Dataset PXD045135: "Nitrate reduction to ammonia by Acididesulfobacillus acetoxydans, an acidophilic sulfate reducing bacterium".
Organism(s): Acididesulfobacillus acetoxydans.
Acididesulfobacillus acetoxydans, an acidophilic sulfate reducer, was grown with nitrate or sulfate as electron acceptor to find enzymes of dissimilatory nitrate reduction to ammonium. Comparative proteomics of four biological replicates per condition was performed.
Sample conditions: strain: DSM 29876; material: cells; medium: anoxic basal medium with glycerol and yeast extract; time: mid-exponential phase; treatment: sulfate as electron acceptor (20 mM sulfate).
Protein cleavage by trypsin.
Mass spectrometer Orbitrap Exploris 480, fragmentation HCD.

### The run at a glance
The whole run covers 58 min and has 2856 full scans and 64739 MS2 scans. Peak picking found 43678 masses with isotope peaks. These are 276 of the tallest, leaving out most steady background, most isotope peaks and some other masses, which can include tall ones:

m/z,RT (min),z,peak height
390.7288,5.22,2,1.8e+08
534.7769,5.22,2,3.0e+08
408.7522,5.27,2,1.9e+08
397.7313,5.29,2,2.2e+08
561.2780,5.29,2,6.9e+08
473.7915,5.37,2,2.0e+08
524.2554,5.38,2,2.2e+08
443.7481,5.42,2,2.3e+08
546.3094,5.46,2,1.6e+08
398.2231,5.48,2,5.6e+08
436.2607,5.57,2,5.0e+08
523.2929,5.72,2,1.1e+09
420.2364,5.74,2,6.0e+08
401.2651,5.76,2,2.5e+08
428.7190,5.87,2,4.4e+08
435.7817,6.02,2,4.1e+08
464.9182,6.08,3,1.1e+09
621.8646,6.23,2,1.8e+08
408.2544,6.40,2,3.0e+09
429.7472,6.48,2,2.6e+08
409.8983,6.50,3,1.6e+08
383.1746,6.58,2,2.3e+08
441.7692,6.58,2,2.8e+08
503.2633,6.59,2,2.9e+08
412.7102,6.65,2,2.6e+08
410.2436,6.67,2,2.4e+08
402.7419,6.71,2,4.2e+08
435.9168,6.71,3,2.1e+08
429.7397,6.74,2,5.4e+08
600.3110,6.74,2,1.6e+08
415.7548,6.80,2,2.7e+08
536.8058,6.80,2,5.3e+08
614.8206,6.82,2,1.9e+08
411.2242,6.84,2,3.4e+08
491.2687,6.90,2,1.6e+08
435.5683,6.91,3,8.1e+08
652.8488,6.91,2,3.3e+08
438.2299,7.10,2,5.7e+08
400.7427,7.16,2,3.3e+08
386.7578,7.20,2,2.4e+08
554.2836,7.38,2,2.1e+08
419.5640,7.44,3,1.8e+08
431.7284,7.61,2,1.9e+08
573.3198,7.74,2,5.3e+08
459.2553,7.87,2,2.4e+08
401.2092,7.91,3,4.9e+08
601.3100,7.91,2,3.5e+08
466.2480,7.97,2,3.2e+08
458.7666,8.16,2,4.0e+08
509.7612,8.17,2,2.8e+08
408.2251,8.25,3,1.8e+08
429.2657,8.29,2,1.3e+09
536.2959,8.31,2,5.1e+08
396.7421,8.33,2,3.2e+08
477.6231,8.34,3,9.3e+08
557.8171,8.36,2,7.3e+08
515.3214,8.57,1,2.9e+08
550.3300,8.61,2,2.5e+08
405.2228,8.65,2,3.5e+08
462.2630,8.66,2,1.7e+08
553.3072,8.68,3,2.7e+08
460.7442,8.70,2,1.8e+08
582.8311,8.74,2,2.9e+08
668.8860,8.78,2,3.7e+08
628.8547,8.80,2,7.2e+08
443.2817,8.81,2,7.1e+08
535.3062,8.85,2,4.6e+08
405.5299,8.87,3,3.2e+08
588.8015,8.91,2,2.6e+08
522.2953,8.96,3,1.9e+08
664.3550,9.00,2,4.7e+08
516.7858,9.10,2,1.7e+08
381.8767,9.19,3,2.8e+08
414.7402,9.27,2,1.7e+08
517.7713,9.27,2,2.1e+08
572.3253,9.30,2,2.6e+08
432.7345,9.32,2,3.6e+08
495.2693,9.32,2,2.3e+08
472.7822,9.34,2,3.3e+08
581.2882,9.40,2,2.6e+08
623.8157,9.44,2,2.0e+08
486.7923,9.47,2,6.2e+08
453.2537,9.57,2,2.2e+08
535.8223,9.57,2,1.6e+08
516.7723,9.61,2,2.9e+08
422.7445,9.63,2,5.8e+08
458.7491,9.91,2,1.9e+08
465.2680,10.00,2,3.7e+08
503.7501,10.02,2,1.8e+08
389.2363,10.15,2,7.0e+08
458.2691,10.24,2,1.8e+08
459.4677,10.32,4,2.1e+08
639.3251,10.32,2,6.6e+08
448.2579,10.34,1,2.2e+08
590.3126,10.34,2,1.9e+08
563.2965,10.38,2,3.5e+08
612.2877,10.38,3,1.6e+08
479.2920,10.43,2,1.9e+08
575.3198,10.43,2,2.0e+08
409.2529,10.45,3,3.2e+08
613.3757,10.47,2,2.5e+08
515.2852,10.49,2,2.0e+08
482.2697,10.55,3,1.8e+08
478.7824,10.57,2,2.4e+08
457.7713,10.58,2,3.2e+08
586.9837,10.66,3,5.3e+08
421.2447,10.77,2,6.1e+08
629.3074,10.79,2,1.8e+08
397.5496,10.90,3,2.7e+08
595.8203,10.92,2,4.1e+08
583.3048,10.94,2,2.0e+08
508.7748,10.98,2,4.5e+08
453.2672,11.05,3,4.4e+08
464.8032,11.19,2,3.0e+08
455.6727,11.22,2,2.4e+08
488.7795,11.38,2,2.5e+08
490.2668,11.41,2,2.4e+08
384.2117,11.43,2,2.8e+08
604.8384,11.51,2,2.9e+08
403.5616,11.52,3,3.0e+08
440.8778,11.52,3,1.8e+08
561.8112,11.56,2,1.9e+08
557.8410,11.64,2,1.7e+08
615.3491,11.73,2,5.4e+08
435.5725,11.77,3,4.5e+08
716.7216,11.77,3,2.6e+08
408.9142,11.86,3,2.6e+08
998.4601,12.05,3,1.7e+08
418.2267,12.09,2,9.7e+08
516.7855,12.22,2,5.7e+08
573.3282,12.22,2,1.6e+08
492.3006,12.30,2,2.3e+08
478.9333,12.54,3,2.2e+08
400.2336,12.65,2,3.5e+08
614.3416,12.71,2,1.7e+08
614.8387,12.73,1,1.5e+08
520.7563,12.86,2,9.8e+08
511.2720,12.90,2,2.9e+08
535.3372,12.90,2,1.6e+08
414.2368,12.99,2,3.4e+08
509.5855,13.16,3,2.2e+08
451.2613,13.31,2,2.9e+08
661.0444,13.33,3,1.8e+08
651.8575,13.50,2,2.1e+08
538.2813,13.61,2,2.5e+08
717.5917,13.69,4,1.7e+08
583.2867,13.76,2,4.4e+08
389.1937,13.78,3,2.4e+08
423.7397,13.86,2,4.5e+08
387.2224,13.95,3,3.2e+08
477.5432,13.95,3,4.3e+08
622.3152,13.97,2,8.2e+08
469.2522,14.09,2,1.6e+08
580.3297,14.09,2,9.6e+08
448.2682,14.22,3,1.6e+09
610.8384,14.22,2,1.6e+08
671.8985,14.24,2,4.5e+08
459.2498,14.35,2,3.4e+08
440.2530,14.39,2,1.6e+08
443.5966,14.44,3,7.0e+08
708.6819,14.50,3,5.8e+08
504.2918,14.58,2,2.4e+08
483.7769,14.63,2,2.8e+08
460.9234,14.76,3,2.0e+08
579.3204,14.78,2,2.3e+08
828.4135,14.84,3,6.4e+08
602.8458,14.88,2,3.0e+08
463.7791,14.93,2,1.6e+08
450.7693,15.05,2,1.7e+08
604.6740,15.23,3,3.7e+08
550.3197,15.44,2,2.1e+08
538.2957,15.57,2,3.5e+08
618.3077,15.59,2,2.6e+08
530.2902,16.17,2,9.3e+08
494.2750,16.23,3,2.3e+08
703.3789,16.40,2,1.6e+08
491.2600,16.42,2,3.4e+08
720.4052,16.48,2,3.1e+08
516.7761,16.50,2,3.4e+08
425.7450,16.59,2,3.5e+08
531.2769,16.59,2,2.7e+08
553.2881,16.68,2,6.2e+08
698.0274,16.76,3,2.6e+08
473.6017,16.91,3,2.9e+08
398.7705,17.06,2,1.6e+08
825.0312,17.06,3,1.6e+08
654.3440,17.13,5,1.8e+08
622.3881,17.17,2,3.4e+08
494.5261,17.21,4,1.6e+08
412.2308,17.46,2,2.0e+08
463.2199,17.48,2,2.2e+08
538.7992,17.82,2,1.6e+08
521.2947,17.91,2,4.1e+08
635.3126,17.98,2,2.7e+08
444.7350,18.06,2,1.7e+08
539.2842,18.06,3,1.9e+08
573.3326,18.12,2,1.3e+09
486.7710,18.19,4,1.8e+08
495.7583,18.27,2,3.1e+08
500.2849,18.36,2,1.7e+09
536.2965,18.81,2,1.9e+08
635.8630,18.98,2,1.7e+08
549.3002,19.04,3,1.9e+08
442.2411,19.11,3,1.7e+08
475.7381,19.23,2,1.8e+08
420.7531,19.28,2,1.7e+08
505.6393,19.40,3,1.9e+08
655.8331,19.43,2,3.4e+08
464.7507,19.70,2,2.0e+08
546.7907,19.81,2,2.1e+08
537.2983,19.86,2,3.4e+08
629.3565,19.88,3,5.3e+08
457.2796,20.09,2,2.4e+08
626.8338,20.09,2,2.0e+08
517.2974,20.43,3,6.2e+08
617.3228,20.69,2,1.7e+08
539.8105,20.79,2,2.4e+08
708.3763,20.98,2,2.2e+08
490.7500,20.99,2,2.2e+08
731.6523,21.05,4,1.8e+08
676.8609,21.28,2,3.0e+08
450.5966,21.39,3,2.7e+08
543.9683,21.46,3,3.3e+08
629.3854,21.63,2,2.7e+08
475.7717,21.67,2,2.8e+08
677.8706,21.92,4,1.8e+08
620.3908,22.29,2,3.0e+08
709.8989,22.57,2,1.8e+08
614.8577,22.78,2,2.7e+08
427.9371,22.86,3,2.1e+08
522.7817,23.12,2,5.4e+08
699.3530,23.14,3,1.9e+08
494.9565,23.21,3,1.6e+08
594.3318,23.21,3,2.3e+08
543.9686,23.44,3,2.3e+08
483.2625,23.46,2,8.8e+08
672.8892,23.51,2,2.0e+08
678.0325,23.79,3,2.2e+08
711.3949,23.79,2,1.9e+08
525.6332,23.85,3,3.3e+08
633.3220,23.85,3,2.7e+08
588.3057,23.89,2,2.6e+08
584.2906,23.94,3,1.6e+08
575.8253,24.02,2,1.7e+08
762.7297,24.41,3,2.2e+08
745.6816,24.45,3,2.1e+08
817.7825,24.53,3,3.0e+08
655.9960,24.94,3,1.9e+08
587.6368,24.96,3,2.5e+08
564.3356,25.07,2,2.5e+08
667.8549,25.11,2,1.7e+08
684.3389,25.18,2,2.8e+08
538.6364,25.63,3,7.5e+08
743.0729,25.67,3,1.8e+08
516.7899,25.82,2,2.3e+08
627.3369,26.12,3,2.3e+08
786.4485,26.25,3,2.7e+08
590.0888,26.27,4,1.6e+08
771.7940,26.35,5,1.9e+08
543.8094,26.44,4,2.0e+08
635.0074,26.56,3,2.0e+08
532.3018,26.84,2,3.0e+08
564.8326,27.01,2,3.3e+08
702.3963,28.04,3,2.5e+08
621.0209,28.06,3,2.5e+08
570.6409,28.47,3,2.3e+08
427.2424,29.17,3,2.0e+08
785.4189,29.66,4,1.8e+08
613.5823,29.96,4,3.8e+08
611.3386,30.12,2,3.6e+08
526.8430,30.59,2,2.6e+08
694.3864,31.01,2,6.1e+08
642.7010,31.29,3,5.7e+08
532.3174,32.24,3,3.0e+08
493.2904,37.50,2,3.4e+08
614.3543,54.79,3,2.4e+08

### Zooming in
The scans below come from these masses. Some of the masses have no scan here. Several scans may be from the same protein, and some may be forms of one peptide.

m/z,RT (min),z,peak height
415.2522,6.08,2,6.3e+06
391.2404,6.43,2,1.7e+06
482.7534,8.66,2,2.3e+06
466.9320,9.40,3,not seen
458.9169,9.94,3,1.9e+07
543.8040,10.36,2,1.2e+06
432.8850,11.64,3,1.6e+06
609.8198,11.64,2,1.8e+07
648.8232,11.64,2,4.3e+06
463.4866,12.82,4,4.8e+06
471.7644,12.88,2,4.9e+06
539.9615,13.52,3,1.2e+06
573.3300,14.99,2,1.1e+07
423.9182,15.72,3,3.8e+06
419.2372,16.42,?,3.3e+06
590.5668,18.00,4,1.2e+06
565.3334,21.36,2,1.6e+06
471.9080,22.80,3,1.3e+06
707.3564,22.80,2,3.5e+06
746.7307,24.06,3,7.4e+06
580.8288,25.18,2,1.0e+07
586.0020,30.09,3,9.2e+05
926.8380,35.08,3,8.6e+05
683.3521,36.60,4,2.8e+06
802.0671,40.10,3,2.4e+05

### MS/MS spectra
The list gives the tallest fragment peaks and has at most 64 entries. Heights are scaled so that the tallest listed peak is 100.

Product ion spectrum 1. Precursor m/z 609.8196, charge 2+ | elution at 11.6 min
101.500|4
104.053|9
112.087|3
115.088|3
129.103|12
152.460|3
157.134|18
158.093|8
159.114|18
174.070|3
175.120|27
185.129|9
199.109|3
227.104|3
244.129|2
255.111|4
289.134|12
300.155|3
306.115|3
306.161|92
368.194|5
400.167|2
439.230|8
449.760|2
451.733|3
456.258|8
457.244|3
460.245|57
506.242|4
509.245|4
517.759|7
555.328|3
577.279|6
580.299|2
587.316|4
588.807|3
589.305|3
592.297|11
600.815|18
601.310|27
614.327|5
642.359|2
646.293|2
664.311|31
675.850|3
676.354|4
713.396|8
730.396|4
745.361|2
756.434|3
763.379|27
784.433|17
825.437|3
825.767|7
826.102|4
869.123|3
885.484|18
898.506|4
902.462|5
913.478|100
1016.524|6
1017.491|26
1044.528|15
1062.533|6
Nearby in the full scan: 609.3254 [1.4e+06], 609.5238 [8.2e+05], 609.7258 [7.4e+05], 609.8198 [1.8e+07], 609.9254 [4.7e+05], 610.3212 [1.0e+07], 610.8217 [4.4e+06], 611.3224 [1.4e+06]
Best candidate: ALDRVSAAEMR (near certain)
Peak annotations: 104.053 is imm(M), 112.087 is imm(R-NH3), 157.134 is a2, 158.093 is y1-NH3, 175.120 is y1, 185.129 is b2, 289.134 is y2-NH3, 300.155 is b3, 306.161 is y2, 439.230 is b4-NH3, 451.733 is y8-NH3 2+, 456.258 is b4, 457.244 is b9 2+, 460.245 is y8 2+, 506.242 is y4, 509.245 is y9-NH3 2+, 517.759 is y9 2+, 555.328 is b5, 577.279 is y5, 600.815 is precursor-H2O 2+, 601.310 is precursor-NH3 2+, 642.359 is b6, 664.311 is y6, 713.396 is b7, 763.379 is y7, 784.433 is b8, 885.484 is a9, 902.462 is y8-NH3, 913.478 is b9, 1016.524 is a10, 1017.491 is y9-NH3, 1044.528 is b10

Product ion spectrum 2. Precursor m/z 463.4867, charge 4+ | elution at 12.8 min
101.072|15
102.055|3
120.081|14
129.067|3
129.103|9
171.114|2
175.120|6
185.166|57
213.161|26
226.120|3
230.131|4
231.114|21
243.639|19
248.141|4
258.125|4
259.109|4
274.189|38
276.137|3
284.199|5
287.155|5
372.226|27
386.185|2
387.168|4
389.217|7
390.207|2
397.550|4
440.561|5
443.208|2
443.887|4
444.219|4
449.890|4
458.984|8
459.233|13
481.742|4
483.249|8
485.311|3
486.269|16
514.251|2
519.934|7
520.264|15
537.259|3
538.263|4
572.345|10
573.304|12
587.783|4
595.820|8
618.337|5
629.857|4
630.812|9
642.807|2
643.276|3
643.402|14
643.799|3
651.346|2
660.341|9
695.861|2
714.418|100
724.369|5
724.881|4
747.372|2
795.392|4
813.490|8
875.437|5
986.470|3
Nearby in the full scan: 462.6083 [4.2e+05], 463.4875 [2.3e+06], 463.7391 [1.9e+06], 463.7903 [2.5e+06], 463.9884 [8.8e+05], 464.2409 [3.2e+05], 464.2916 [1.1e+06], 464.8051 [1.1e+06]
Best candidate: QFQGAEFREGKSPDVR (near certain)
Peak annotations: 101.072 is a1, 102.055 is imm(E), 120.081 is imm(F), 175.120 is y1, 243.639 is y4 2+, 248.141 is a2, 258.125 is b2-H2O, 259.109 is b2-NH3, 274.189 is y2, 276.137 is b2, 287.155 is y5 2+, 386.185 is b3-H2O, 387.168 is b3-NH3, 389.217 is y3, 397.550 is y10 3+, 440.561 is y11 3+, 443.208 is b4-H2O, 458.984 is precursor-H2O 4+, 459.233 is precursor-NH3 4+, 483.249 is y13 3+, 486.269 is y4, 573.304 is y5, 595.820 is y10 2+, 630.812 is b11-H2O 2+, 660.341 is y11 2+, 695.861 is y12 2+, 724.369 is y13 2+
Probably co-isolated: LVAASLPQK, charge 2, m/z 463.79; its peaks: 213.161 is b2, 284.199 is b3, 372.226 is y3, 485.311 is y4, 572.345 is y5, 714.418 is y7, 813.490 is y8

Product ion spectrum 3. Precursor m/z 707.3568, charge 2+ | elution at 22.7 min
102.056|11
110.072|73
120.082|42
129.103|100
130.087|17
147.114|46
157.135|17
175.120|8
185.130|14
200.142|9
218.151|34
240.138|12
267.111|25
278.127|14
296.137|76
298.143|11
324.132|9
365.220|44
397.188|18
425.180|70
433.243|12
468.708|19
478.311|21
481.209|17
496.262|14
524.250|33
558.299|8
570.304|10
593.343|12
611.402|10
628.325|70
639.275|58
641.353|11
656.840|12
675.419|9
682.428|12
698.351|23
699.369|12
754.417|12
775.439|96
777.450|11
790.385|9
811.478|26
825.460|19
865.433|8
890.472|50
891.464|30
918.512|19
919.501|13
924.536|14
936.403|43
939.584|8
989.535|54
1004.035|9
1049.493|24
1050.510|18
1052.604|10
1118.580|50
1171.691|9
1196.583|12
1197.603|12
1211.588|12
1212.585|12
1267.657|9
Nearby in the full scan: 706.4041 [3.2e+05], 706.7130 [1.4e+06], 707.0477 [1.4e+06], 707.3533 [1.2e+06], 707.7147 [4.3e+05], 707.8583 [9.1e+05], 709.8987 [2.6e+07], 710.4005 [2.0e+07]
Best candidate: TGHEVDPAEIFAK (near certain)
Peak annotations: 102.056 is imm(E), 110.072 is imm(H), 120.082 is imm(F), 129.103 is y1-H2O, 130.087 is y1-NH3, 147.114 is y1, 200.142 is y2-H2O, 218.151 is y2, 267.111 is int. HE, 278.127 is b3-H2O, 296.137 is b3, 298.143 is int. PAE, 324.132 is int. GHE, 365.220 is y3, 397.188 is a4, 425.180 is b4, 468.708 is b9 2+, 481.209 is int. HEVD, 524.250 is b5, 558.299 is int. PAEIF, 628.325 is y11 2+, 639.275 is b6, 656.840 is y12 2+, 698.351 is precursor-H2O 2+, 775.439 is y7, 890.472 is y8, 936.403 is b9, 989.535 is y9, 1049.493 is b10, 1118.580 is y10

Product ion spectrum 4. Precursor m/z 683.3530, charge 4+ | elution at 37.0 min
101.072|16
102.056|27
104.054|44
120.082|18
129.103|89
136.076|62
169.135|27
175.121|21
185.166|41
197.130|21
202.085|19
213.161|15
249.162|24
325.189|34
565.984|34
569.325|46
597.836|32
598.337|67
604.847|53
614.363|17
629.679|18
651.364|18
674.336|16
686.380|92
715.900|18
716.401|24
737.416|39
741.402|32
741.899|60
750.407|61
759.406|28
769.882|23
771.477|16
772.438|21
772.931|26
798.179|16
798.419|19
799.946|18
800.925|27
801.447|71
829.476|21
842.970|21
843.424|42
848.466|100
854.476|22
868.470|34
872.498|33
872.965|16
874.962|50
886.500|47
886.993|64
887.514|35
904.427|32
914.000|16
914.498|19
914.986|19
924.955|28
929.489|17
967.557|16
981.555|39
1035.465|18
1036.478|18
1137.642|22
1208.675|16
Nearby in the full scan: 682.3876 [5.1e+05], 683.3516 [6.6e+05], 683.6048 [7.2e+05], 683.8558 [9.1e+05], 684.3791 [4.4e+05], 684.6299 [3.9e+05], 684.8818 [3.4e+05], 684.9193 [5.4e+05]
Best candidate: VIDFGGWEMPVQYAGVIEEHKAVR (very likely)
Peak annotations: 101.072 is imm(Q), 102.056 is imm(E), 104.054 is imm(M), 120.082 is imm(F), 136.076 is imm(Y), 169.135 is int. PV-CO, 175.121 is y1, 185.166 is a2, 197.130 is int. PV, 213.161 is b2, 325.189 is int. PVQ, 565.984 is y15 3+, 569.325 is y10 2+, 604.847 is y11 2+, 686.380 is y12 2+, 741.402 is y13-H2O 2+, 741.899 is y13-NH3 2+, 750.407 is y13 2+, 799.946 is y14 2+, 848.466 is y15 2+, 868.470 is y7, 904.427 is b8, 914.000 is y16 2+, 914.498 is y16 2+ iso1, 981.555 is y8, 1035.465 is b9, 1137.642 is y10, 1208.675 is y11

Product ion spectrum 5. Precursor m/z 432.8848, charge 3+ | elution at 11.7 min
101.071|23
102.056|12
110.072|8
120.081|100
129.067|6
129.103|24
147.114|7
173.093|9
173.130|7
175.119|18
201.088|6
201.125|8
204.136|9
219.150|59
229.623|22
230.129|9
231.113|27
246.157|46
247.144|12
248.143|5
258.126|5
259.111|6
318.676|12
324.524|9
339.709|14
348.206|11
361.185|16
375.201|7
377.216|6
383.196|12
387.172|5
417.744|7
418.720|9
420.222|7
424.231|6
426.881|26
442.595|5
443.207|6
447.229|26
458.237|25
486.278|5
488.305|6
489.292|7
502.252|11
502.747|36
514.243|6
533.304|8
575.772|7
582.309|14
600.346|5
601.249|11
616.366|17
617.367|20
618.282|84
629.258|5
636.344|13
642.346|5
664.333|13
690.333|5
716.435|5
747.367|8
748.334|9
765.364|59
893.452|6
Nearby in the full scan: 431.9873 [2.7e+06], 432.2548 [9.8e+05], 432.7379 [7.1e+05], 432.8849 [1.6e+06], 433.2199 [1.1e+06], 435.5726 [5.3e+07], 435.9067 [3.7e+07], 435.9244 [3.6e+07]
Against scan 2, the neutral mass is about 554.29 Da lighter. Shifted by that mass, divided by the ion's charge: scan 2's y10 2+ to 318.676 (y5 2+ here), y11 2+ to 383.196 (y6 2+ here), y12 2+ to 418.720 (y7 2+ here), y13 2+ to 447.229 (y8 2+ here).
Best candidate: QFQGAEFREGK (near certain)
Peak annotations: 101.071 is a1, 102.056 is imm(E), 120.081 is imm(F), 129.103 is y1-H2O, 147.114 is y1, 204.136 is y2, 248.143 is a2, 258.126 is b2-H2O, 259.111 is b2-NH3, 318.676 is y5 2+, 383.196 is y6 2+, 387.172 is b3-NH3, 418.720 is y7 2+, 426.881 is precursor-H2O 3+, 443.207 is b4-H2O, 447.229 is y8 2+, 502.252 is y9-H2O 2+, 502.747 is y9-NH3 2+, 514.243 is b5-H2O, 575.772 is b10 2+, 636.344 is y5, 747.367 is y6-H2O, 893.452 is y8

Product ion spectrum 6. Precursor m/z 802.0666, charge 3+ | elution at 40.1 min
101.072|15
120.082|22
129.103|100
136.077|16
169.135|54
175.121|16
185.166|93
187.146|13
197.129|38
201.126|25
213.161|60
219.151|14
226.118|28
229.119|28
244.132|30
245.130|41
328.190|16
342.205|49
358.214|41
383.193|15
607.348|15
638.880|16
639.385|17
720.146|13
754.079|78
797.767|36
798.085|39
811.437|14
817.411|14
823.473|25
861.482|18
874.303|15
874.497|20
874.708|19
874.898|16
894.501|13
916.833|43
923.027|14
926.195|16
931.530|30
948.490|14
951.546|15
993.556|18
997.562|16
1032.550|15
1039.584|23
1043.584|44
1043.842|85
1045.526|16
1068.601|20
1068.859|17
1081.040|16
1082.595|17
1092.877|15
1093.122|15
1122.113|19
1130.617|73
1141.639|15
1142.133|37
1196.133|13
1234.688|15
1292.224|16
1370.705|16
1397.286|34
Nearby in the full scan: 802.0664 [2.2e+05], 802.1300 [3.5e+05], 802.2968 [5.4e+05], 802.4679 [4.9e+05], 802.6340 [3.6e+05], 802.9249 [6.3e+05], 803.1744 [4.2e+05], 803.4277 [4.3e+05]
Best candidate: VIDFGGWEMPVQYAGVIEEHK (toss-up)
Peak annotations: 101.072 is imm(Q), 120.082 is imm(F), 129.103 is y1-H2O, 136.077 is imm(Y), 185.166 is a2, 213.161 is b2, 328.190 is b3, 811.437 is y7, 1045.526 is y9

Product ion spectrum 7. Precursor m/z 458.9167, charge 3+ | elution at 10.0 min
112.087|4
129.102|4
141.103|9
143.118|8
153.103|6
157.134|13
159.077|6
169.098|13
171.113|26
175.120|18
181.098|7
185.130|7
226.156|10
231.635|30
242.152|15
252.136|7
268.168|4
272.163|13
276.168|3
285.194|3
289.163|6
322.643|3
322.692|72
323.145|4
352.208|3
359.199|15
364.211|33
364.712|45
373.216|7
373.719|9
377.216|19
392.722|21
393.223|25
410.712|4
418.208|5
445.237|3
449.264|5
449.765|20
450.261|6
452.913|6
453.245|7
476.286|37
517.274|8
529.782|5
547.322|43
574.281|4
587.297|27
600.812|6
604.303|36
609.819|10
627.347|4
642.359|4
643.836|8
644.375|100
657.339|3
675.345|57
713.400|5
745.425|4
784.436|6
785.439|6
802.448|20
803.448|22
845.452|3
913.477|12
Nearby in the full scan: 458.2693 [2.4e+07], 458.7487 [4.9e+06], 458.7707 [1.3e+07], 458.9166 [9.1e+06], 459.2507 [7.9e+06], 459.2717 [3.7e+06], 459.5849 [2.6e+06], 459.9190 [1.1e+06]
Compared with scan 1, the neutral mass is about 156.10 Da heavier. The peaks in common include scan 1's b2, b6, b7, b8, b9 and y1.
Best candidate: ALDRVSAAEMRR (near certain)
Peak annotations: 112.087 is imm(R-NH3), 157.134 is a2, 175.120 is y1, 185.130 is b2, 231.635 is y3 2+, 272.163 is a3, 359.199 is y9 3+, 392.722 is b8 2+, 410.712 is y7 2+, 445.237 is y3-NH3, 452.913 is precursor-H2O 3+, 453.245 is precursor-NH3 3+, 529.782 is y9-NH3 2+, 574.281 is y4-NH3, 587.297 is y10-NH3 2+, 600.812 is b11 2+, 642.359 is b6, 643.836 is y11-NH3 2+, 713.400 is b7, 784.436 is b8, 913.477 is b9
Probably co-isolated: LGTPAVTTR, charge 2, m/z 458.27; its peaks: 171.113 is b2, 276.168 is y2, 377.216 is y3, 476.286 is y4, 547.322 is y5, 644.375 is y6, 745.425 is y7, 802.448 is y8

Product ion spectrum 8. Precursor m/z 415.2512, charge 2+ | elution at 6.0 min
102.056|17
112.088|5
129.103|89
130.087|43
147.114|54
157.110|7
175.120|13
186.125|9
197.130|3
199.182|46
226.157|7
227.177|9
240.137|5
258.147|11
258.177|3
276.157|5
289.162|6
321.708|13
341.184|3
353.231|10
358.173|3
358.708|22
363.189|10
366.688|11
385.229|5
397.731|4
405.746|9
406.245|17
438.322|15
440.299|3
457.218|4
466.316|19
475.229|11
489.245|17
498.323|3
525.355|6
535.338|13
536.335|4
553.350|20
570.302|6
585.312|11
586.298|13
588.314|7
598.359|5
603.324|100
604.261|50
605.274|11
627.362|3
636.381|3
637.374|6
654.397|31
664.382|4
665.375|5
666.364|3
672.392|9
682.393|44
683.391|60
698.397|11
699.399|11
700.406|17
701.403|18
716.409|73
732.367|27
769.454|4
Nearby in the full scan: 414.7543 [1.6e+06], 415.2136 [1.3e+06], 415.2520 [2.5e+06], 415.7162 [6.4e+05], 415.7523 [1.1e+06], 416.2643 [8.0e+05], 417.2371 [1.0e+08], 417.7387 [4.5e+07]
Best candidate: LLGRGGEK (near certain)
Peak annotations: 102.056 is imm(E), 112.088 is imm(R-NH3), 129.103 is y1-H2O, 130.087 is y1-NH3, 147.114 is y1, 199.182 is a2, 227.177 is b2, 258.147 is y2-H2O, 276.157 is y2, 358.708 is y7 2+, 406.245 is precursor-H2O 2+, 440.299 is b4, 536.335 is b6-H2O, 585.312 is y6-H2O, 586.298 is y6-NH3, 603.324 is y6, 665.375 is b7-H2O, 666.364 is b7-NH3, 683.391 is b7, 698.397 is y7-H2O, 716.409 is y7
Probably co-isolated: RPVISEK, charge 2, m/z 414.75; its peaks: 353.231 is b3, 363.189 is y3, 466.316 is b4, 553.350 is b5, 672.392 is y6, 682.393 is b6

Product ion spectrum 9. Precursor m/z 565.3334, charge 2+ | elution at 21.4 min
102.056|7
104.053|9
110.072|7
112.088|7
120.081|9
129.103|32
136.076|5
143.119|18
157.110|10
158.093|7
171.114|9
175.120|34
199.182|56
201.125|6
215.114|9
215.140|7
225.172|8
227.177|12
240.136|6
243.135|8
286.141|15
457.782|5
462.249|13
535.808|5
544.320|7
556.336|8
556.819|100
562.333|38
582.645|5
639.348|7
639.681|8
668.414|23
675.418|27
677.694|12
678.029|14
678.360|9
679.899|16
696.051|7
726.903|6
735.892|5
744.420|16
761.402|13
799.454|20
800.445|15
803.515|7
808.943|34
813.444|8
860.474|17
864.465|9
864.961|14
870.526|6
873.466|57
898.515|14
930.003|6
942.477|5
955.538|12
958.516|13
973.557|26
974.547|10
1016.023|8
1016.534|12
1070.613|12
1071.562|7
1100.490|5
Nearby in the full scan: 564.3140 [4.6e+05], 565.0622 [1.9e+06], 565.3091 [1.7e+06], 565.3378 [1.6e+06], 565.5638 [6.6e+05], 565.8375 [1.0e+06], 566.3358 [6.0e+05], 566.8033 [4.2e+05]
Best candidate: RLVGLEMVGR (near certain)
Peak annotations: 102.056 is imm(E), 104.053 is imm(M), 112.088 is imm(R-NH3), 157.110 is y1-H2O, 158.093 is y1-NH3, 175.120 is y1, 215.114 is y2-NH3, 462.249 is y4, 556.819 is precursor-NH3 2+, 668.414 is b6, 761.402 is y7, 799.454 is b7, 860.474 is y8, 870.526 is a8, 898.515 is b8, 955.538 is b9, 973.557 is y9

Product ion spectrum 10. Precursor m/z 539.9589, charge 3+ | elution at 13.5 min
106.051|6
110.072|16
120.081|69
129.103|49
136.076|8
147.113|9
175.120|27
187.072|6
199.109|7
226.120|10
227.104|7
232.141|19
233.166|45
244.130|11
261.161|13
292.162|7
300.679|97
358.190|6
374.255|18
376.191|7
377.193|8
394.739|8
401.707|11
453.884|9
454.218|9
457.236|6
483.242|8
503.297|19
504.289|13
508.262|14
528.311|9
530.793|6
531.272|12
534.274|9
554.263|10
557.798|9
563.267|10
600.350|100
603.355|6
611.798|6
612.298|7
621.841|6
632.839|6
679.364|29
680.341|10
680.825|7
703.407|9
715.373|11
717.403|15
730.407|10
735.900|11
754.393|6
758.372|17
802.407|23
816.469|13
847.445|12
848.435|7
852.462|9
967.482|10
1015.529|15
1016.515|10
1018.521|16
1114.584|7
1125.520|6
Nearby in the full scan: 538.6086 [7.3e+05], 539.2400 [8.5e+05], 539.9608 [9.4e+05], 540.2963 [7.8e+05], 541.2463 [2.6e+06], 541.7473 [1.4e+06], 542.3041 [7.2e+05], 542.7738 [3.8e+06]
Best candidate: FLDKVGGVSDPEAKR (near certain)
Peak annotations: 120.081 is imm(F), 175.120 is y1, 199.109 is int. PE-CO, 227.104 is int. PE, 233.166 is a2, 244.130 is b4-NH3 2+, 261.161 is b2, 292.162 is y5-NH3 2+, 300.679 is y5 2+, 358.190 is y6 2+, 374.255 is y3, 376.191 is b3, 401.707 is y7 2+, 503.297 is y4, 504.289 is b4, 508.262 is y10 2+, 534.274 is precursor-NH3 3+, 557.798 is y11 2+, 600.350 is y5, 603.355 is b5, 621.841 is y12 2+, 679.364 is y13 2+, 715.373 is y6, 717.403 is b7, 735.900 is y14 2+, 802.407 is y7, 816.469 is b8, 1015.529 is y10, 1018.521 is b10, 1114.584 is y11

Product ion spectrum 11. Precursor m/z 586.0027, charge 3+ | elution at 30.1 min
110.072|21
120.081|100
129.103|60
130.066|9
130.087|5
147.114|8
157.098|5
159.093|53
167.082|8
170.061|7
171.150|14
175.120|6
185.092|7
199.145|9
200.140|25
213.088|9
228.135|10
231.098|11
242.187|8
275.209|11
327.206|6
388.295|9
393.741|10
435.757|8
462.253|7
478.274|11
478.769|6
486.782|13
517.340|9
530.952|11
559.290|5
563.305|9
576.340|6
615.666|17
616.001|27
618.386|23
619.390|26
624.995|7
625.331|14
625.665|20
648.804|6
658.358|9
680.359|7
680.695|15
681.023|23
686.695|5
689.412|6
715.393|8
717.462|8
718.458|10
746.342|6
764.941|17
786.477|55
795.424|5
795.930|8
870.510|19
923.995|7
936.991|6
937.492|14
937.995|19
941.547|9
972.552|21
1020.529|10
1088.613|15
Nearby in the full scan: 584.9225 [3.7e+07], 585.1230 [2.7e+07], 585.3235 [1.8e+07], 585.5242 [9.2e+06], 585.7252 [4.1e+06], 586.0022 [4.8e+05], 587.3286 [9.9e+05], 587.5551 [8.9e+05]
Best candidate: NLVGQGVFAPLIDREK (very likely)
Peak annotations: 120.081 is imm(F), 129.103 is y1-H2O, 130.066 is y2-NH3 2+, 130.087 is y1-NH3, 147.114 is y1, 200.140 is a2, 228.135 is b2, 327.206 is b3, 435.757 is y7 2+, 715.393 is y13 2+, 764.941 is y14 2+, 870.510 is y7, 941.547 is y8, 1088.613 is y9

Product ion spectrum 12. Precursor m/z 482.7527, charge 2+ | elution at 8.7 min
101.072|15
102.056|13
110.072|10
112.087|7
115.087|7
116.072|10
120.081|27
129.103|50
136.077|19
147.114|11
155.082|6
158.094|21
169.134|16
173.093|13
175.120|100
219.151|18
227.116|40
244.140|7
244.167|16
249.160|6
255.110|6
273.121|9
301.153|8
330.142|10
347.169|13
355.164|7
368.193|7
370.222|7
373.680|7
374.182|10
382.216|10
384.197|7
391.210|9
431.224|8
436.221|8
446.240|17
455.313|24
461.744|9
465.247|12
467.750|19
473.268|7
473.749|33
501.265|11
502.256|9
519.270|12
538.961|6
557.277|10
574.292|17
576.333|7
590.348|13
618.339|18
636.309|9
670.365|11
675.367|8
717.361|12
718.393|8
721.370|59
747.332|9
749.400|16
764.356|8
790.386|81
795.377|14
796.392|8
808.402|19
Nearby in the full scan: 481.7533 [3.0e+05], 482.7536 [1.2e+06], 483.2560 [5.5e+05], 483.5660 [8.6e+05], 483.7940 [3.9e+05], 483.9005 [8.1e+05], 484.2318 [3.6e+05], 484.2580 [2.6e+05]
Best candidate: SRFQVGDR (near certain)
Peak annotations: 101.072 is imm(Q), 112.087 is imm(R-NH3), 120.081 is imm(F), 158.094 is y1-NH3, 175.120 is y1, 227.116 is b2-NH3, 244.140 is b2, 273.121 is y2-NH3, 330.142 is y3-NH3, 347.169 is y3, 374.182 is b3-NH3, 391.210 is b3, 446.240 is y4, 473.749 is precursor-H2O 2+, 501.265 is b4-H2O, 519.270 is b4, 557.277 is y5-NH3, 574.292 is y5, 590.348 is a5, 618.339 is b5, 675.367 is b6, 721.370 is y6, 790.386 is b7

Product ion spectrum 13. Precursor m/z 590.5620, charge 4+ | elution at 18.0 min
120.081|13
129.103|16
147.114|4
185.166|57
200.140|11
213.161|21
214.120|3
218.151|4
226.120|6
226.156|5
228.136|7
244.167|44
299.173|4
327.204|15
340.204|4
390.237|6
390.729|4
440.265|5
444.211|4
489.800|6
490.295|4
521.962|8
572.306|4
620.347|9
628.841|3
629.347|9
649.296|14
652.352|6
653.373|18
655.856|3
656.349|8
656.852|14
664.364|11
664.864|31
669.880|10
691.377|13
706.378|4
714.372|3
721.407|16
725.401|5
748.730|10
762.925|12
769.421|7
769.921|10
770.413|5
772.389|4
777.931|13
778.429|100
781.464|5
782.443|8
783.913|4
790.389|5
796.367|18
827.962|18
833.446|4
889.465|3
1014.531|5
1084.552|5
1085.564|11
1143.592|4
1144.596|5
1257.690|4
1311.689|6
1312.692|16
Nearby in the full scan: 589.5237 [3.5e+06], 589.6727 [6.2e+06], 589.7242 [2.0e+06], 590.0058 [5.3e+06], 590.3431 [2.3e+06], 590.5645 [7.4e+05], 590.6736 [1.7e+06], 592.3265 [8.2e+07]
Best candidate: TRFDEFPQVSDQKKPGNLPR (very likely)
Peak annotations: 120.081 is imm(F), 521.962 is y14 3+, 620.347 is y11 2+, 649.296 is b5, 653.373 is y6, 669.880 is y12 2+, 725.401 is y13-NH3 2+, 781.464 is y7, 782.443 is y14 2+, 796.367 is b6, 1084.552 is b19-NH3 2+

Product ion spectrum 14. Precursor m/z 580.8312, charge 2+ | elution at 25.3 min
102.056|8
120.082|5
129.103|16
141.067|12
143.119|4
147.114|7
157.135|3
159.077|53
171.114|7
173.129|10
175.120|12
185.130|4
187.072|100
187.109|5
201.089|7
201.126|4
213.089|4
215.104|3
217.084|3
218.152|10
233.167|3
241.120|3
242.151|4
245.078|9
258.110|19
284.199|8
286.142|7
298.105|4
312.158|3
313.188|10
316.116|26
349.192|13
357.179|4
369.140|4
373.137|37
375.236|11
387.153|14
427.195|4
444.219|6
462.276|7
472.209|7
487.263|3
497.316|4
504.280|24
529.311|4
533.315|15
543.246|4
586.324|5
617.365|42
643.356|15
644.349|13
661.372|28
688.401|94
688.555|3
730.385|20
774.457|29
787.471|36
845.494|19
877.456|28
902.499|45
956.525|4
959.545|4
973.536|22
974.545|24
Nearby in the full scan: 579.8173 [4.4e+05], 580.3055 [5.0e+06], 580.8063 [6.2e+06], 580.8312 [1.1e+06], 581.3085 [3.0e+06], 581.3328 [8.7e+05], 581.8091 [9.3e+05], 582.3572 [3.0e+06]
Best candidate: GLIFSGGPASVR (very likely)
Peak annotations: 120.082 is imm(F), 143.119 is a2, 171.114 is b2, 175.120 is y1, 284.199 is b3, 357.179 is y8-NH3 2+, 487.263 is y10-NH3 2+, 529.311 is y5, 643.356 is y7, 730.385 is y8, 877.456 is y9
Probably co-isolated: DAADVAIESIR, charge 2, m/z 580.31; its peaks: 187.072 is b2, 258.110 is b3, 373.137 is b4, 375.236 is y3, 472.209 is b5, 504.280 is y4, 543.246 is b6, 617.365 is y5, 688.401 is y6, 787.471 is y7, 902.499 is y8, 973.536 is y9

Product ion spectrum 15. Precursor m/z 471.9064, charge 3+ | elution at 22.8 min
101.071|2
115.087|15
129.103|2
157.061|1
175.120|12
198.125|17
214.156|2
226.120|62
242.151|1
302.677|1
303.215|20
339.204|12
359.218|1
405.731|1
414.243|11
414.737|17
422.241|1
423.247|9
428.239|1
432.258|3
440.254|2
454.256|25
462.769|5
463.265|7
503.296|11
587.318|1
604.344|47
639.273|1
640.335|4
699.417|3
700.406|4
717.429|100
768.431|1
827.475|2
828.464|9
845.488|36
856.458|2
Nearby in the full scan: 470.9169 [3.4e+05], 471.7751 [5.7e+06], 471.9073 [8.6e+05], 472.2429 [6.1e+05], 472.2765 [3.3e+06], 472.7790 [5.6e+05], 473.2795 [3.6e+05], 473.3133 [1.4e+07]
Best candidate: TGHEVDPAEIFAK (toss-up)
Peak annotations: 129.103 is y1-H2O, 639.273 is b6

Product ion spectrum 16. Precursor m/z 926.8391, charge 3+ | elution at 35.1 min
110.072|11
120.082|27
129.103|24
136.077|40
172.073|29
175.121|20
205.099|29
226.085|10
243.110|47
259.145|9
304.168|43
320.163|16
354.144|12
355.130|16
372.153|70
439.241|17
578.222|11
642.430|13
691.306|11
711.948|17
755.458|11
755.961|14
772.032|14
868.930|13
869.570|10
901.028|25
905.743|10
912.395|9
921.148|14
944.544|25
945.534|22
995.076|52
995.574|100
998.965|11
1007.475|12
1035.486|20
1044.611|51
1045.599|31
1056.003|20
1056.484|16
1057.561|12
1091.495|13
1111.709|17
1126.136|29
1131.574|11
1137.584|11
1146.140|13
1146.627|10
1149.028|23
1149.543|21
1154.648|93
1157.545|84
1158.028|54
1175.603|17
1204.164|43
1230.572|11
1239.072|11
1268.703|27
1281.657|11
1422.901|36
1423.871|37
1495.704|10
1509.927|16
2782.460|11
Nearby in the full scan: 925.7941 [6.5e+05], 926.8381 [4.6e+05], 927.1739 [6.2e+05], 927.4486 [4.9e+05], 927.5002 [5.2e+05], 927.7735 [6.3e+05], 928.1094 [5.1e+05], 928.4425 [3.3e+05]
Best candidate: NGAEVGYVTSGSFSPTLNKNIALALVR (near certain)
Peak annotations: 120.082 is imm(F), 136.077 is imm(Y), 172.073 is b2, 175.121 is y1, 226.085 is b3-NH3, 243.110 is b3, 320.163 is int. VGY, 354.144 is b4-H2O, 355.130 is b4-NH3, 372.153 is b4, 642.430 is y6, 691.306 is b7, 711.948 is y13 2+, 755.458 is y14 2+, 755.961 is y14 2+ iso1, 869.570 is y8, 901.028 is y17 2+, 921.148 is precursor-NH3 3+, 944.544 is y18 2+, 995.076 is y19 2+, 995.574 is y19 2+ iso1, 1035.486 is b11, 1044.611 is y20 2+, 1111.709 is y10, 1126.136 is y21 2+, 1146.140 is y22-NH3 2+, 1154.648 is y22 2+, 1204.164 is y23 2+, 1268.703 is y24 2+, 1422.901 is y13, 1509.927 is y14

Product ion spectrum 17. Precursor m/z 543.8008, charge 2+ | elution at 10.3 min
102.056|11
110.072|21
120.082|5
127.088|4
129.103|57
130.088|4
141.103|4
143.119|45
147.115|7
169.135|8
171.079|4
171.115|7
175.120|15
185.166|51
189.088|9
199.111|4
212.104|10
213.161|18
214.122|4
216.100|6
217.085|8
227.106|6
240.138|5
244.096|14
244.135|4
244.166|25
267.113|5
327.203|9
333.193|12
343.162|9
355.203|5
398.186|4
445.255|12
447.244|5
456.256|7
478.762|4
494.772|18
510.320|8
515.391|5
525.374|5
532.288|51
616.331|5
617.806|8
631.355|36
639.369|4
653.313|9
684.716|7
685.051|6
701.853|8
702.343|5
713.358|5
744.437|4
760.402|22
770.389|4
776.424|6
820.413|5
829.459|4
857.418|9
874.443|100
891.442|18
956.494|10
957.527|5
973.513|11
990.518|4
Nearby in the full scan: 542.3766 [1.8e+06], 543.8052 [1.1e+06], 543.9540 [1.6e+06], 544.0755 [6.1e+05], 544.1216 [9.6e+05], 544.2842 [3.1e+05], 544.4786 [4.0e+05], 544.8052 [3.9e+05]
Best candidate: IVNEVSGVNR (near certain)
Peak annotations: 102.056 is imm(E), 175.120 is y1, 185.166 is a2, 213.161 is b2, 214.122 is int. VN, 216.100 is int. NE-CO, 244.096 is int. NE, 327.203 is b3, 343.162 is int. VNE, 445.255 is y4, 532.288 is y5, 631.355 is y6, 760.402 is y7, 857.418 is y8-NH3, 874.443 is y8, 956.494 is y9-NH3, 973.513 is y9

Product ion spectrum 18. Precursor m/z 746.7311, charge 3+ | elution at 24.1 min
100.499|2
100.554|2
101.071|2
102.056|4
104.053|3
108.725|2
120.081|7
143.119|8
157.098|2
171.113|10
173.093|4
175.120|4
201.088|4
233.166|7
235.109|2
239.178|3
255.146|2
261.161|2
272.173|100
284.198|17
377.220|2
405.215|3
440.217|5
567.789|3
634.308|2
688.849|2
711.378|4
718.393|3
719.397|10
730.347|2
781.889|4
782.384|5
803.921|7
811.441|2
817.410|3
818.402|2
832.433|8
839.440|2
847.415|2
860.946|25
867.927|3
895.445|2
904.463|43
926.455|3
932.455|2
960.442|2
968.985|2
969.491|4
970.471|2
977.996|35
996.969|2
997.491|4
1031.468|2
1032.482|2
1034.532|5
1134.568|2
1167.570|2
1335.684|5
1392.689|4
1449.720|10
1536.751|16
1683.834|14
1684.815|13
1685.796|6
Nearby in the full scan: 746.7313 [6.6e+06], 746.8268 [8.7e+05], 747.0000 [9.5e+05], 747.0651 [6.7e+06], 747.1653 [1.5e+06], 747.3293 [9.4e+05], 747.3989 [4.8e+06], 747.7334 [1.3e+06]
Relative to scan 14, this peptide measures about 1077.52 Da heavier. Shared peaks include that scan's b2, b3 and y1.
Best candidate: GLIFSGGPASVRQEGAPQVDPR (very likely)
Peak annotations: 101.071 is imm(Q), 102.056 is imm(E), 120.081 is imm(F), 143.119 is a2, 171.113 is b2, 175.120 is y1, 233.166 is int. IF-CO, 235.109 is int. FS, 255.146 is y2-NH3, 261.161 is int. IF, 272.173 is y2, 284.198 is b3, 405.215 is int. IFSG, 440.217 is int. PQVD, 711.378 is y6, 803.921 is y15 2+, 832.433 is y16 2+, 839.440 is y8, 860.946 is y17 2+, 904.463 is y18 2+, 968.985 is y19-H2O 2+, 969.491 is y19-NH3 2+, 977.996 is y19 2+, 1034.532 is y20 2+

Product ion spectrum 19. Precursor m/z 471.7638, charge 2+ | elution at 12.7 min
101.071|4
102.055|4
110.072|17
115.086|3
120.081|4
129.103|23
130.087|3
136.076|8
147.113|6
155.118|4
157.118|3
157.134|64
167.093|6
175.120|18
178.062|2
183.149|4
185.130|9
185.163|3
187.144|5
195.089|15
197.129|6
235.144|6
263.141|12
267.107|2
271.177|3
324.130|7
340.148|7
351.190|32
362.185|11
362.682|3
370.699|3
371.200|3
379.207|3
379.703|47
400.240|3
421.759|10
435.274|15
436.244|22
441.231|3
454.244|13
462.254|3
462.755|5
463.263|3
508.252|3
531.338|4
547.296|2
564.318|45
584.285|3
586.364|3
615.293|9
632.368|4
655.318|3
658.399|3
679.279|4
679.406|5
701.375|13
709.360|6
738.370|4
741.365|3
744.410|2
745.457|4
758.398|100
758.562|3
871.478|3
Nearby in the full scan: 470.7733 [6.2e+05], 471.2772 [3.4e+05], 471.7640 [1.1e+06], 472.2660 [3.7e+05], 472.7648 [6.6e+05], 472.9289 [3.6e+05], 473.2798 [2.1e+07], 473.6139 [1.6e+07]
Best candidate: AIGHEFIR (near certain)
Peak annotations: 102.055 is imm(E), 110.072 is imm(H), 120.081 is imm(F), 157.134 is a2, 167.093 is int. GH-CO, 175.120 is y1, 185.130 is b2, 195.089 is int. GH, 267.107 is int. HE, 271.177 is y2-NH3, 324.130 is int. GHE, 351.190 is y5 2+, 370.699 is y6-H2O 2+, 379.207 is b4, 379.703 is y6 2+, 435.274 is y3, 436.244 is y7 2+, 462.755 is precursor-H2O 2+, 508.252 is b5, 547.296 is y4-NH3, 564.318 is y4, 655.318 is b6, 701.375 is y5, 741.365 is y6-NH3, 758.398 is y6, 871.478 is y7

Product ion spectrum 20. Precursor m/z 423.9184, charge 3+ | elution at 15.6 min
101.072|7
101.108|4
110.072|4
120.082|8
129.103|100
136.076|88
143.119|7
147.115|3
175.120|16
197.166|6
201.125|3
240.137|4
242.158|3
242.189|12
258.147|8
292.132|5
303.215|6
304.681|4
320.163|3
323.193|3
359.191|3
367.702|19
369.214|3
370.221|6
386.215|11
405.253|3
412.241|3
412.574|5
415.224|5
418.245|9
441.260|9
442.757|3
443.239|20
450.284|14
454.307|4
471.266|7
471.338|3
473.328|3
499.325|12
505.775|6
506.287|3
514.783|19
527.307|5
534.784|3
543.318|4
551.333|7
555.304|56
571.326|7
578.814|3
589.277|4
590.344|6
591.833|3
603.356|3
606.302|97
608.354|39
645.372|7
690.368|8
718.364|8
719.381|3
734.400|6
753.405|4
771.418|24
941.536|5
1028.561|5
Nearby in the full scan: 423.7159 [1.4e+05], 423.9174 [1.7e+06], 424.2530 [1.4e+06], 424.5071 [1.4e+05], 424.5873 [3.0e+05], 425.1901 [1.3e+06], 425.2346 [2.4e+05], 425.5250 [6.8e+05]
Best candidate: KLSGLYGTFKR (near certain)
Peak annotations: 101.108 is a1, 120.082 is imm(F), 136.076 is imm(Y), 175.120 is y1, 201.125 is int. LS, 240.137 is int. LSG-H2O, 242.189 is b2, 258.147 is int. LSG, 303.215 is y2, 304.681 is y5 2+, 369.214 is b4-NH3, 386.215 is y6 2+, 418.245 is precursor-NH3 3+, 442.757 is y7 2+, 450.284 is y3, 471.266 is y8 2+, 499.325 is b5, 505.775 is y9-H2O 2+, 514.783 is y9 2+, 551.333 is y4, 571.326 is y10 2+, 590.344 is y5-H2O, 608.354 is y5, 645.372 is b6-NH3, 753.405 is y6-H2O, 771.418 is y6, 941.536 is y8, 1028.561 is y9

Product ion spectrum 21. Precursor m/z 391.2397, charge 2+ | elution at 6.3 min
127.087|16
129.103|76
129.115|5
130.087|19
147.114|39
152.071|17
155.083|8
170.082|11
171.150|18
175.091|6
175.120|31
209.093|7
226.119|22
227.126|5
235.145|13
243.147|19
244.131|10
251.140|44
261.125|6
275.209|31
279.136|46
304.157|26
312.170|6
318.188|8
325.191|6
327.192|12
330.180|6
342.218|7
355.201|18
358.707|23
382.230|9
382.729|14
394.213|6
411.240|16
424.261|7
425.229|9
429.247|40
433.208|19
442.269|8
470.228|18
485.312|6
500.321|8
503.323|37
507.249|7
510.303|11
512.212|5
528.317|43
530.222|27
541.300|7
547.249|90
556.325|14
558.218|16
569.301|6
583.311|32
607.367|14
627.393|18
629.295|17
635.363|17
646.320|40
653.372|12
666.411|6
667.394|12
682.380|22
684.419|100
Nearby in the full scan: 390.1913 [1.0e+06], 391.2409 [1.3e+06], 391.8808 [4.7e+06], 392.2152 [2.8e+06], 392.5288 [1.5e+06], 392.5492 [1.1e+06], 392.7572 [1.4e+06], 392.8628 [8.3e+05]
Best candidate: unassigned
A peptide near this m/z would explain some peaks: NKSVVVNEER, charge 3, m/z 391.88; its peaks: 175.120 is y1, 243.147 is b2, 330.180 is b3, 429.247 is b4, 433.208 is y3, 528.317 is b5, 547.249 is y4

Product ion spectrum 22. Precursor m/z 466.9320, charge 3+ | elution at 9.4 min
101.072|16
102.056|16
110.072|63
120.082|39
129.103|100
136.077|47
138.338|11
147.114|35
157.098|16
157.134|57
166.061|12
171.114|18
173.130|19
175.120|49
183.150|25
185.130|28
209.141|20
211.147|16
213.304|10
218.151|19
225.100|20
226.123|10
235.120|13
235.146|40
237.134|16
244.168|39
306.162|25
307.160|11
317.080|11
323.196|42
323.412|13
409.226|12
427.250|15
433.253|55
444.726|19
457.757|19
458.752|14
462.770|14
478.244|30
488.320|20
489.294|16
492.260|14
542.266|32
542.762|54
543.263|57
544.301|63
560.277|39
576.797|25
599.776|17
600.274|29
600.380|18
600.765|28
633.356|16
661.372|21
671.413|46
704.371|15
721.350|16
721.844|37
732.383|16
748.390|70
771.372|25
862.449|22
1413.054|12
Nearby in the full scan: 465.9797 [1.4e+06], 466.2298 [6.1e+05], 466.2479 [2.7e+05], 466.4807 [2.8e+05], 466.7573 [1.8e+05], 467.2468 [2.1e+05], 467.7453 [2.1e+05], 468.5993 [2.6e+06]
Best candidate: TPLYAEHVAAKAK (near certain)
Peak annotations: 102.056 is imm(E), 110.072 is imm(H), 129.103 is y1-H2O, 136.077 is imm(Y), 147.114 is y1, 171.114 is a2, 218.151 is y2, 427.250 is y8 2+, 462.770 is y9 2+, 488.320 is y5, 544.301 is y10 2+

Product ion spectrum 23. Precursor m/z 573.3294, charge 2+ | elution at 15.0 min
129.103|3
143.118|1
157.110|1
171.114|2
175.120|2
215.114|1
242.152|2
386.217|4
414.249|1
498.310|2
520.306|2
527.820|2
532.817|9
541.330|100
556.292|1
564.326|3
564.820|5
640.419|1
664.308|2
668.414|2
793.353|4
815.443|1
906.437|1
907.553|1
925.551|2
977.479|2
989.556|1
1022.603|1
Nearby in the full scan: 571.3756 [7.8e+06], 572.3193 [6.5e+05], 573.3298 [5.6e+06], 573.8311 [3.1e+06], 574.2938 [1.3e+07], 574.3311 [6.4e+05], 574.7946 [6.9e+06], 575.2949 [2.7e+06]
Relative to scan 9, this peptide measures about 15.99 Da heavier. Shared peaks include scan 9's b6 and y1. Moved by the same mass: scan 9's b7 to 815.443, y9 to 989.556.
Best candidate: RLVGLEM[Oxidation]VGR (very likely)
Peak annotations: 157.110 is y1-H2O, 175.120 is y1, 215.114 is y2-NH3, 414.249 is y4-CH4SO, 541.330 is precursor-CH4SO 2+, 564.326 is precursor-H2O 2+, 564.820 is precursor-NH3 2+, 668.414 is b6, 815.443 is b7, 925.551 is y9-CH4SO, 989.556 is y9
Probably co-isolated: VAAIEYDPNR, charge 2, m/z 574.29; its peaks: 171.114 is b2, 242.152 is b3, 386.217 is y3, 664.308 is y5, 793.353 is y6, 906.437 is y7

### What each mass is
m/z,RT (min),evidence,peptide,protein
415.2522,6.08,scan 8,LLGRGGEK,2-amino-4-ketopentanoate thiolase (A0A8S0Y212)
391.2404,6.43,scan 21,not assigned,-
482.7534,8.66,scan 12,SRFQVGDR,Uncharacterized protein (A0A8S0Y2V4)
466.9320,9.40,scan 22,TPLYAEHVAAKAK,gcvT
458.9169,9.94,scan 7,ALDRVSAAEMRR,Carbamate kinase (A0A8S0XD03)
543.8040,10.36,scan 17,IVNEVSGVNR,guaA
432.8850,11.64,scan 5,QFQGAEFREGK,2-amino-4-ketopentanoate thiolase (A0A8S0Y212)
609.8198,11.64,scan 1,ALDRVSAAEMR,Carbamate kinase (A0A8S0XD03)
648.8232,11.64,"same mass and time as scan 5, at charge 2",QFQGAEFREGK,2-amino-4-ketopentanoate thiolase (A0A8S0Y212)
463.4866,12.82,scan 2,QFQGAEFREGKSPDVR,2-amino-4-ketopentanoate thiolase (A0A8S0Y212)
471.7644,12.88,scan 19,AIGHEFIR,guaA
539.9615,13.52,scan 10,FLDKVGGVSDPEAKR,guaA
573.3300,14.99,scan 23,RLVGLEM[Oxidation]VGR,gcvT
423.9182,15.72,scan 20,KLSGLYGTFKR,Mitochondrial-processing peptidase subunit beta (A0A8S0W9E5)
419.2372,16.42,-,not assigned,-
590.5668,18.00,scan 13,TRFDEFPQVSDQKKPGNLPR,Phosphatidylethanolamine N-methyltransferase (A0A8S0VVH5)
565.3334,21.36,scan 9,RLVGLEMVGR,gcvT
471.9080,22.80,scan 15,TGHEVDPAEIFAK (uncertain),"Mitochondrial-processing peptidase subunit beta (A0A8S0W9E5), if the peptide is right"
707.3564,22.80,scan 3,TGHEVDPAEIFAK,Mitochondrial-processing peptidase subunit beta (A0A8S0W9E5)
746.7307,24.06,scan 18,GLIFSGGPASVRQEGAPQVDPR,guaA
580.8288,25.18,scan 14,GLIFSGGPASVR,guaA
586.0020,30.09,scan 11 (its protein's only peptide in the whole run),NLVGQGVFAPLIDREK,DUF2442 domain-containing protein (A0A8S0W9J9) (rests on one peptide)
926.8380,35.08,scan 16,NGAEVGYVTSGSFSPTLNKNIALALVR,gcvT
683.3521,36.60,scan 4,VIDFGGWEMPVQYAGVIEEHKAVR,gcvT
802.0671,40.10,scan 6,VIDFGGWEMPVQYAGVIEEHK (uncertain),"gcvT, if the peptide is right"

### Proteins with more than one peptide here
- Scans 1 and 7: 2 peptides of Carbamate kinase (DEACI_0288, A0A8S0XD03). These scans cover residues 252-263 of its 317 residues.
- Scans 2, 5 and 8: 3 peptides of 2-amino-4-ketopentanoate thiolase (DEACI_0847, A0A8S0Y212). These scans cover residues 11-26 and 138-145 of its 145 residues.
- Scans 3 and 20: 2 peptides of Mitochondrial-processing peptidase subunit beta (DEACI_0968, A0A8S0W9E5). These scans cover residues 200-210 and 406-418 of its 422 residues. Scan 15 may belong here too.
- Scans 4, 9, 16, 22 and 23: 4 peptides of Aminomethyltransferase (gcvT, A0A8S0WQU4). These scans cover residues 7-43, 291-300 and 312-338 of its 374 residues. Scan 6 may belong here too.
- Scans 10, 14, 17, 18 and 19: 5 peptides of GMP synthase [glutamine-hydrolyzing] (guaA, A0A8S0VWK5). These scans cover residues 52-73, 285-299, 301-308 and 488-497 of its 513 residues.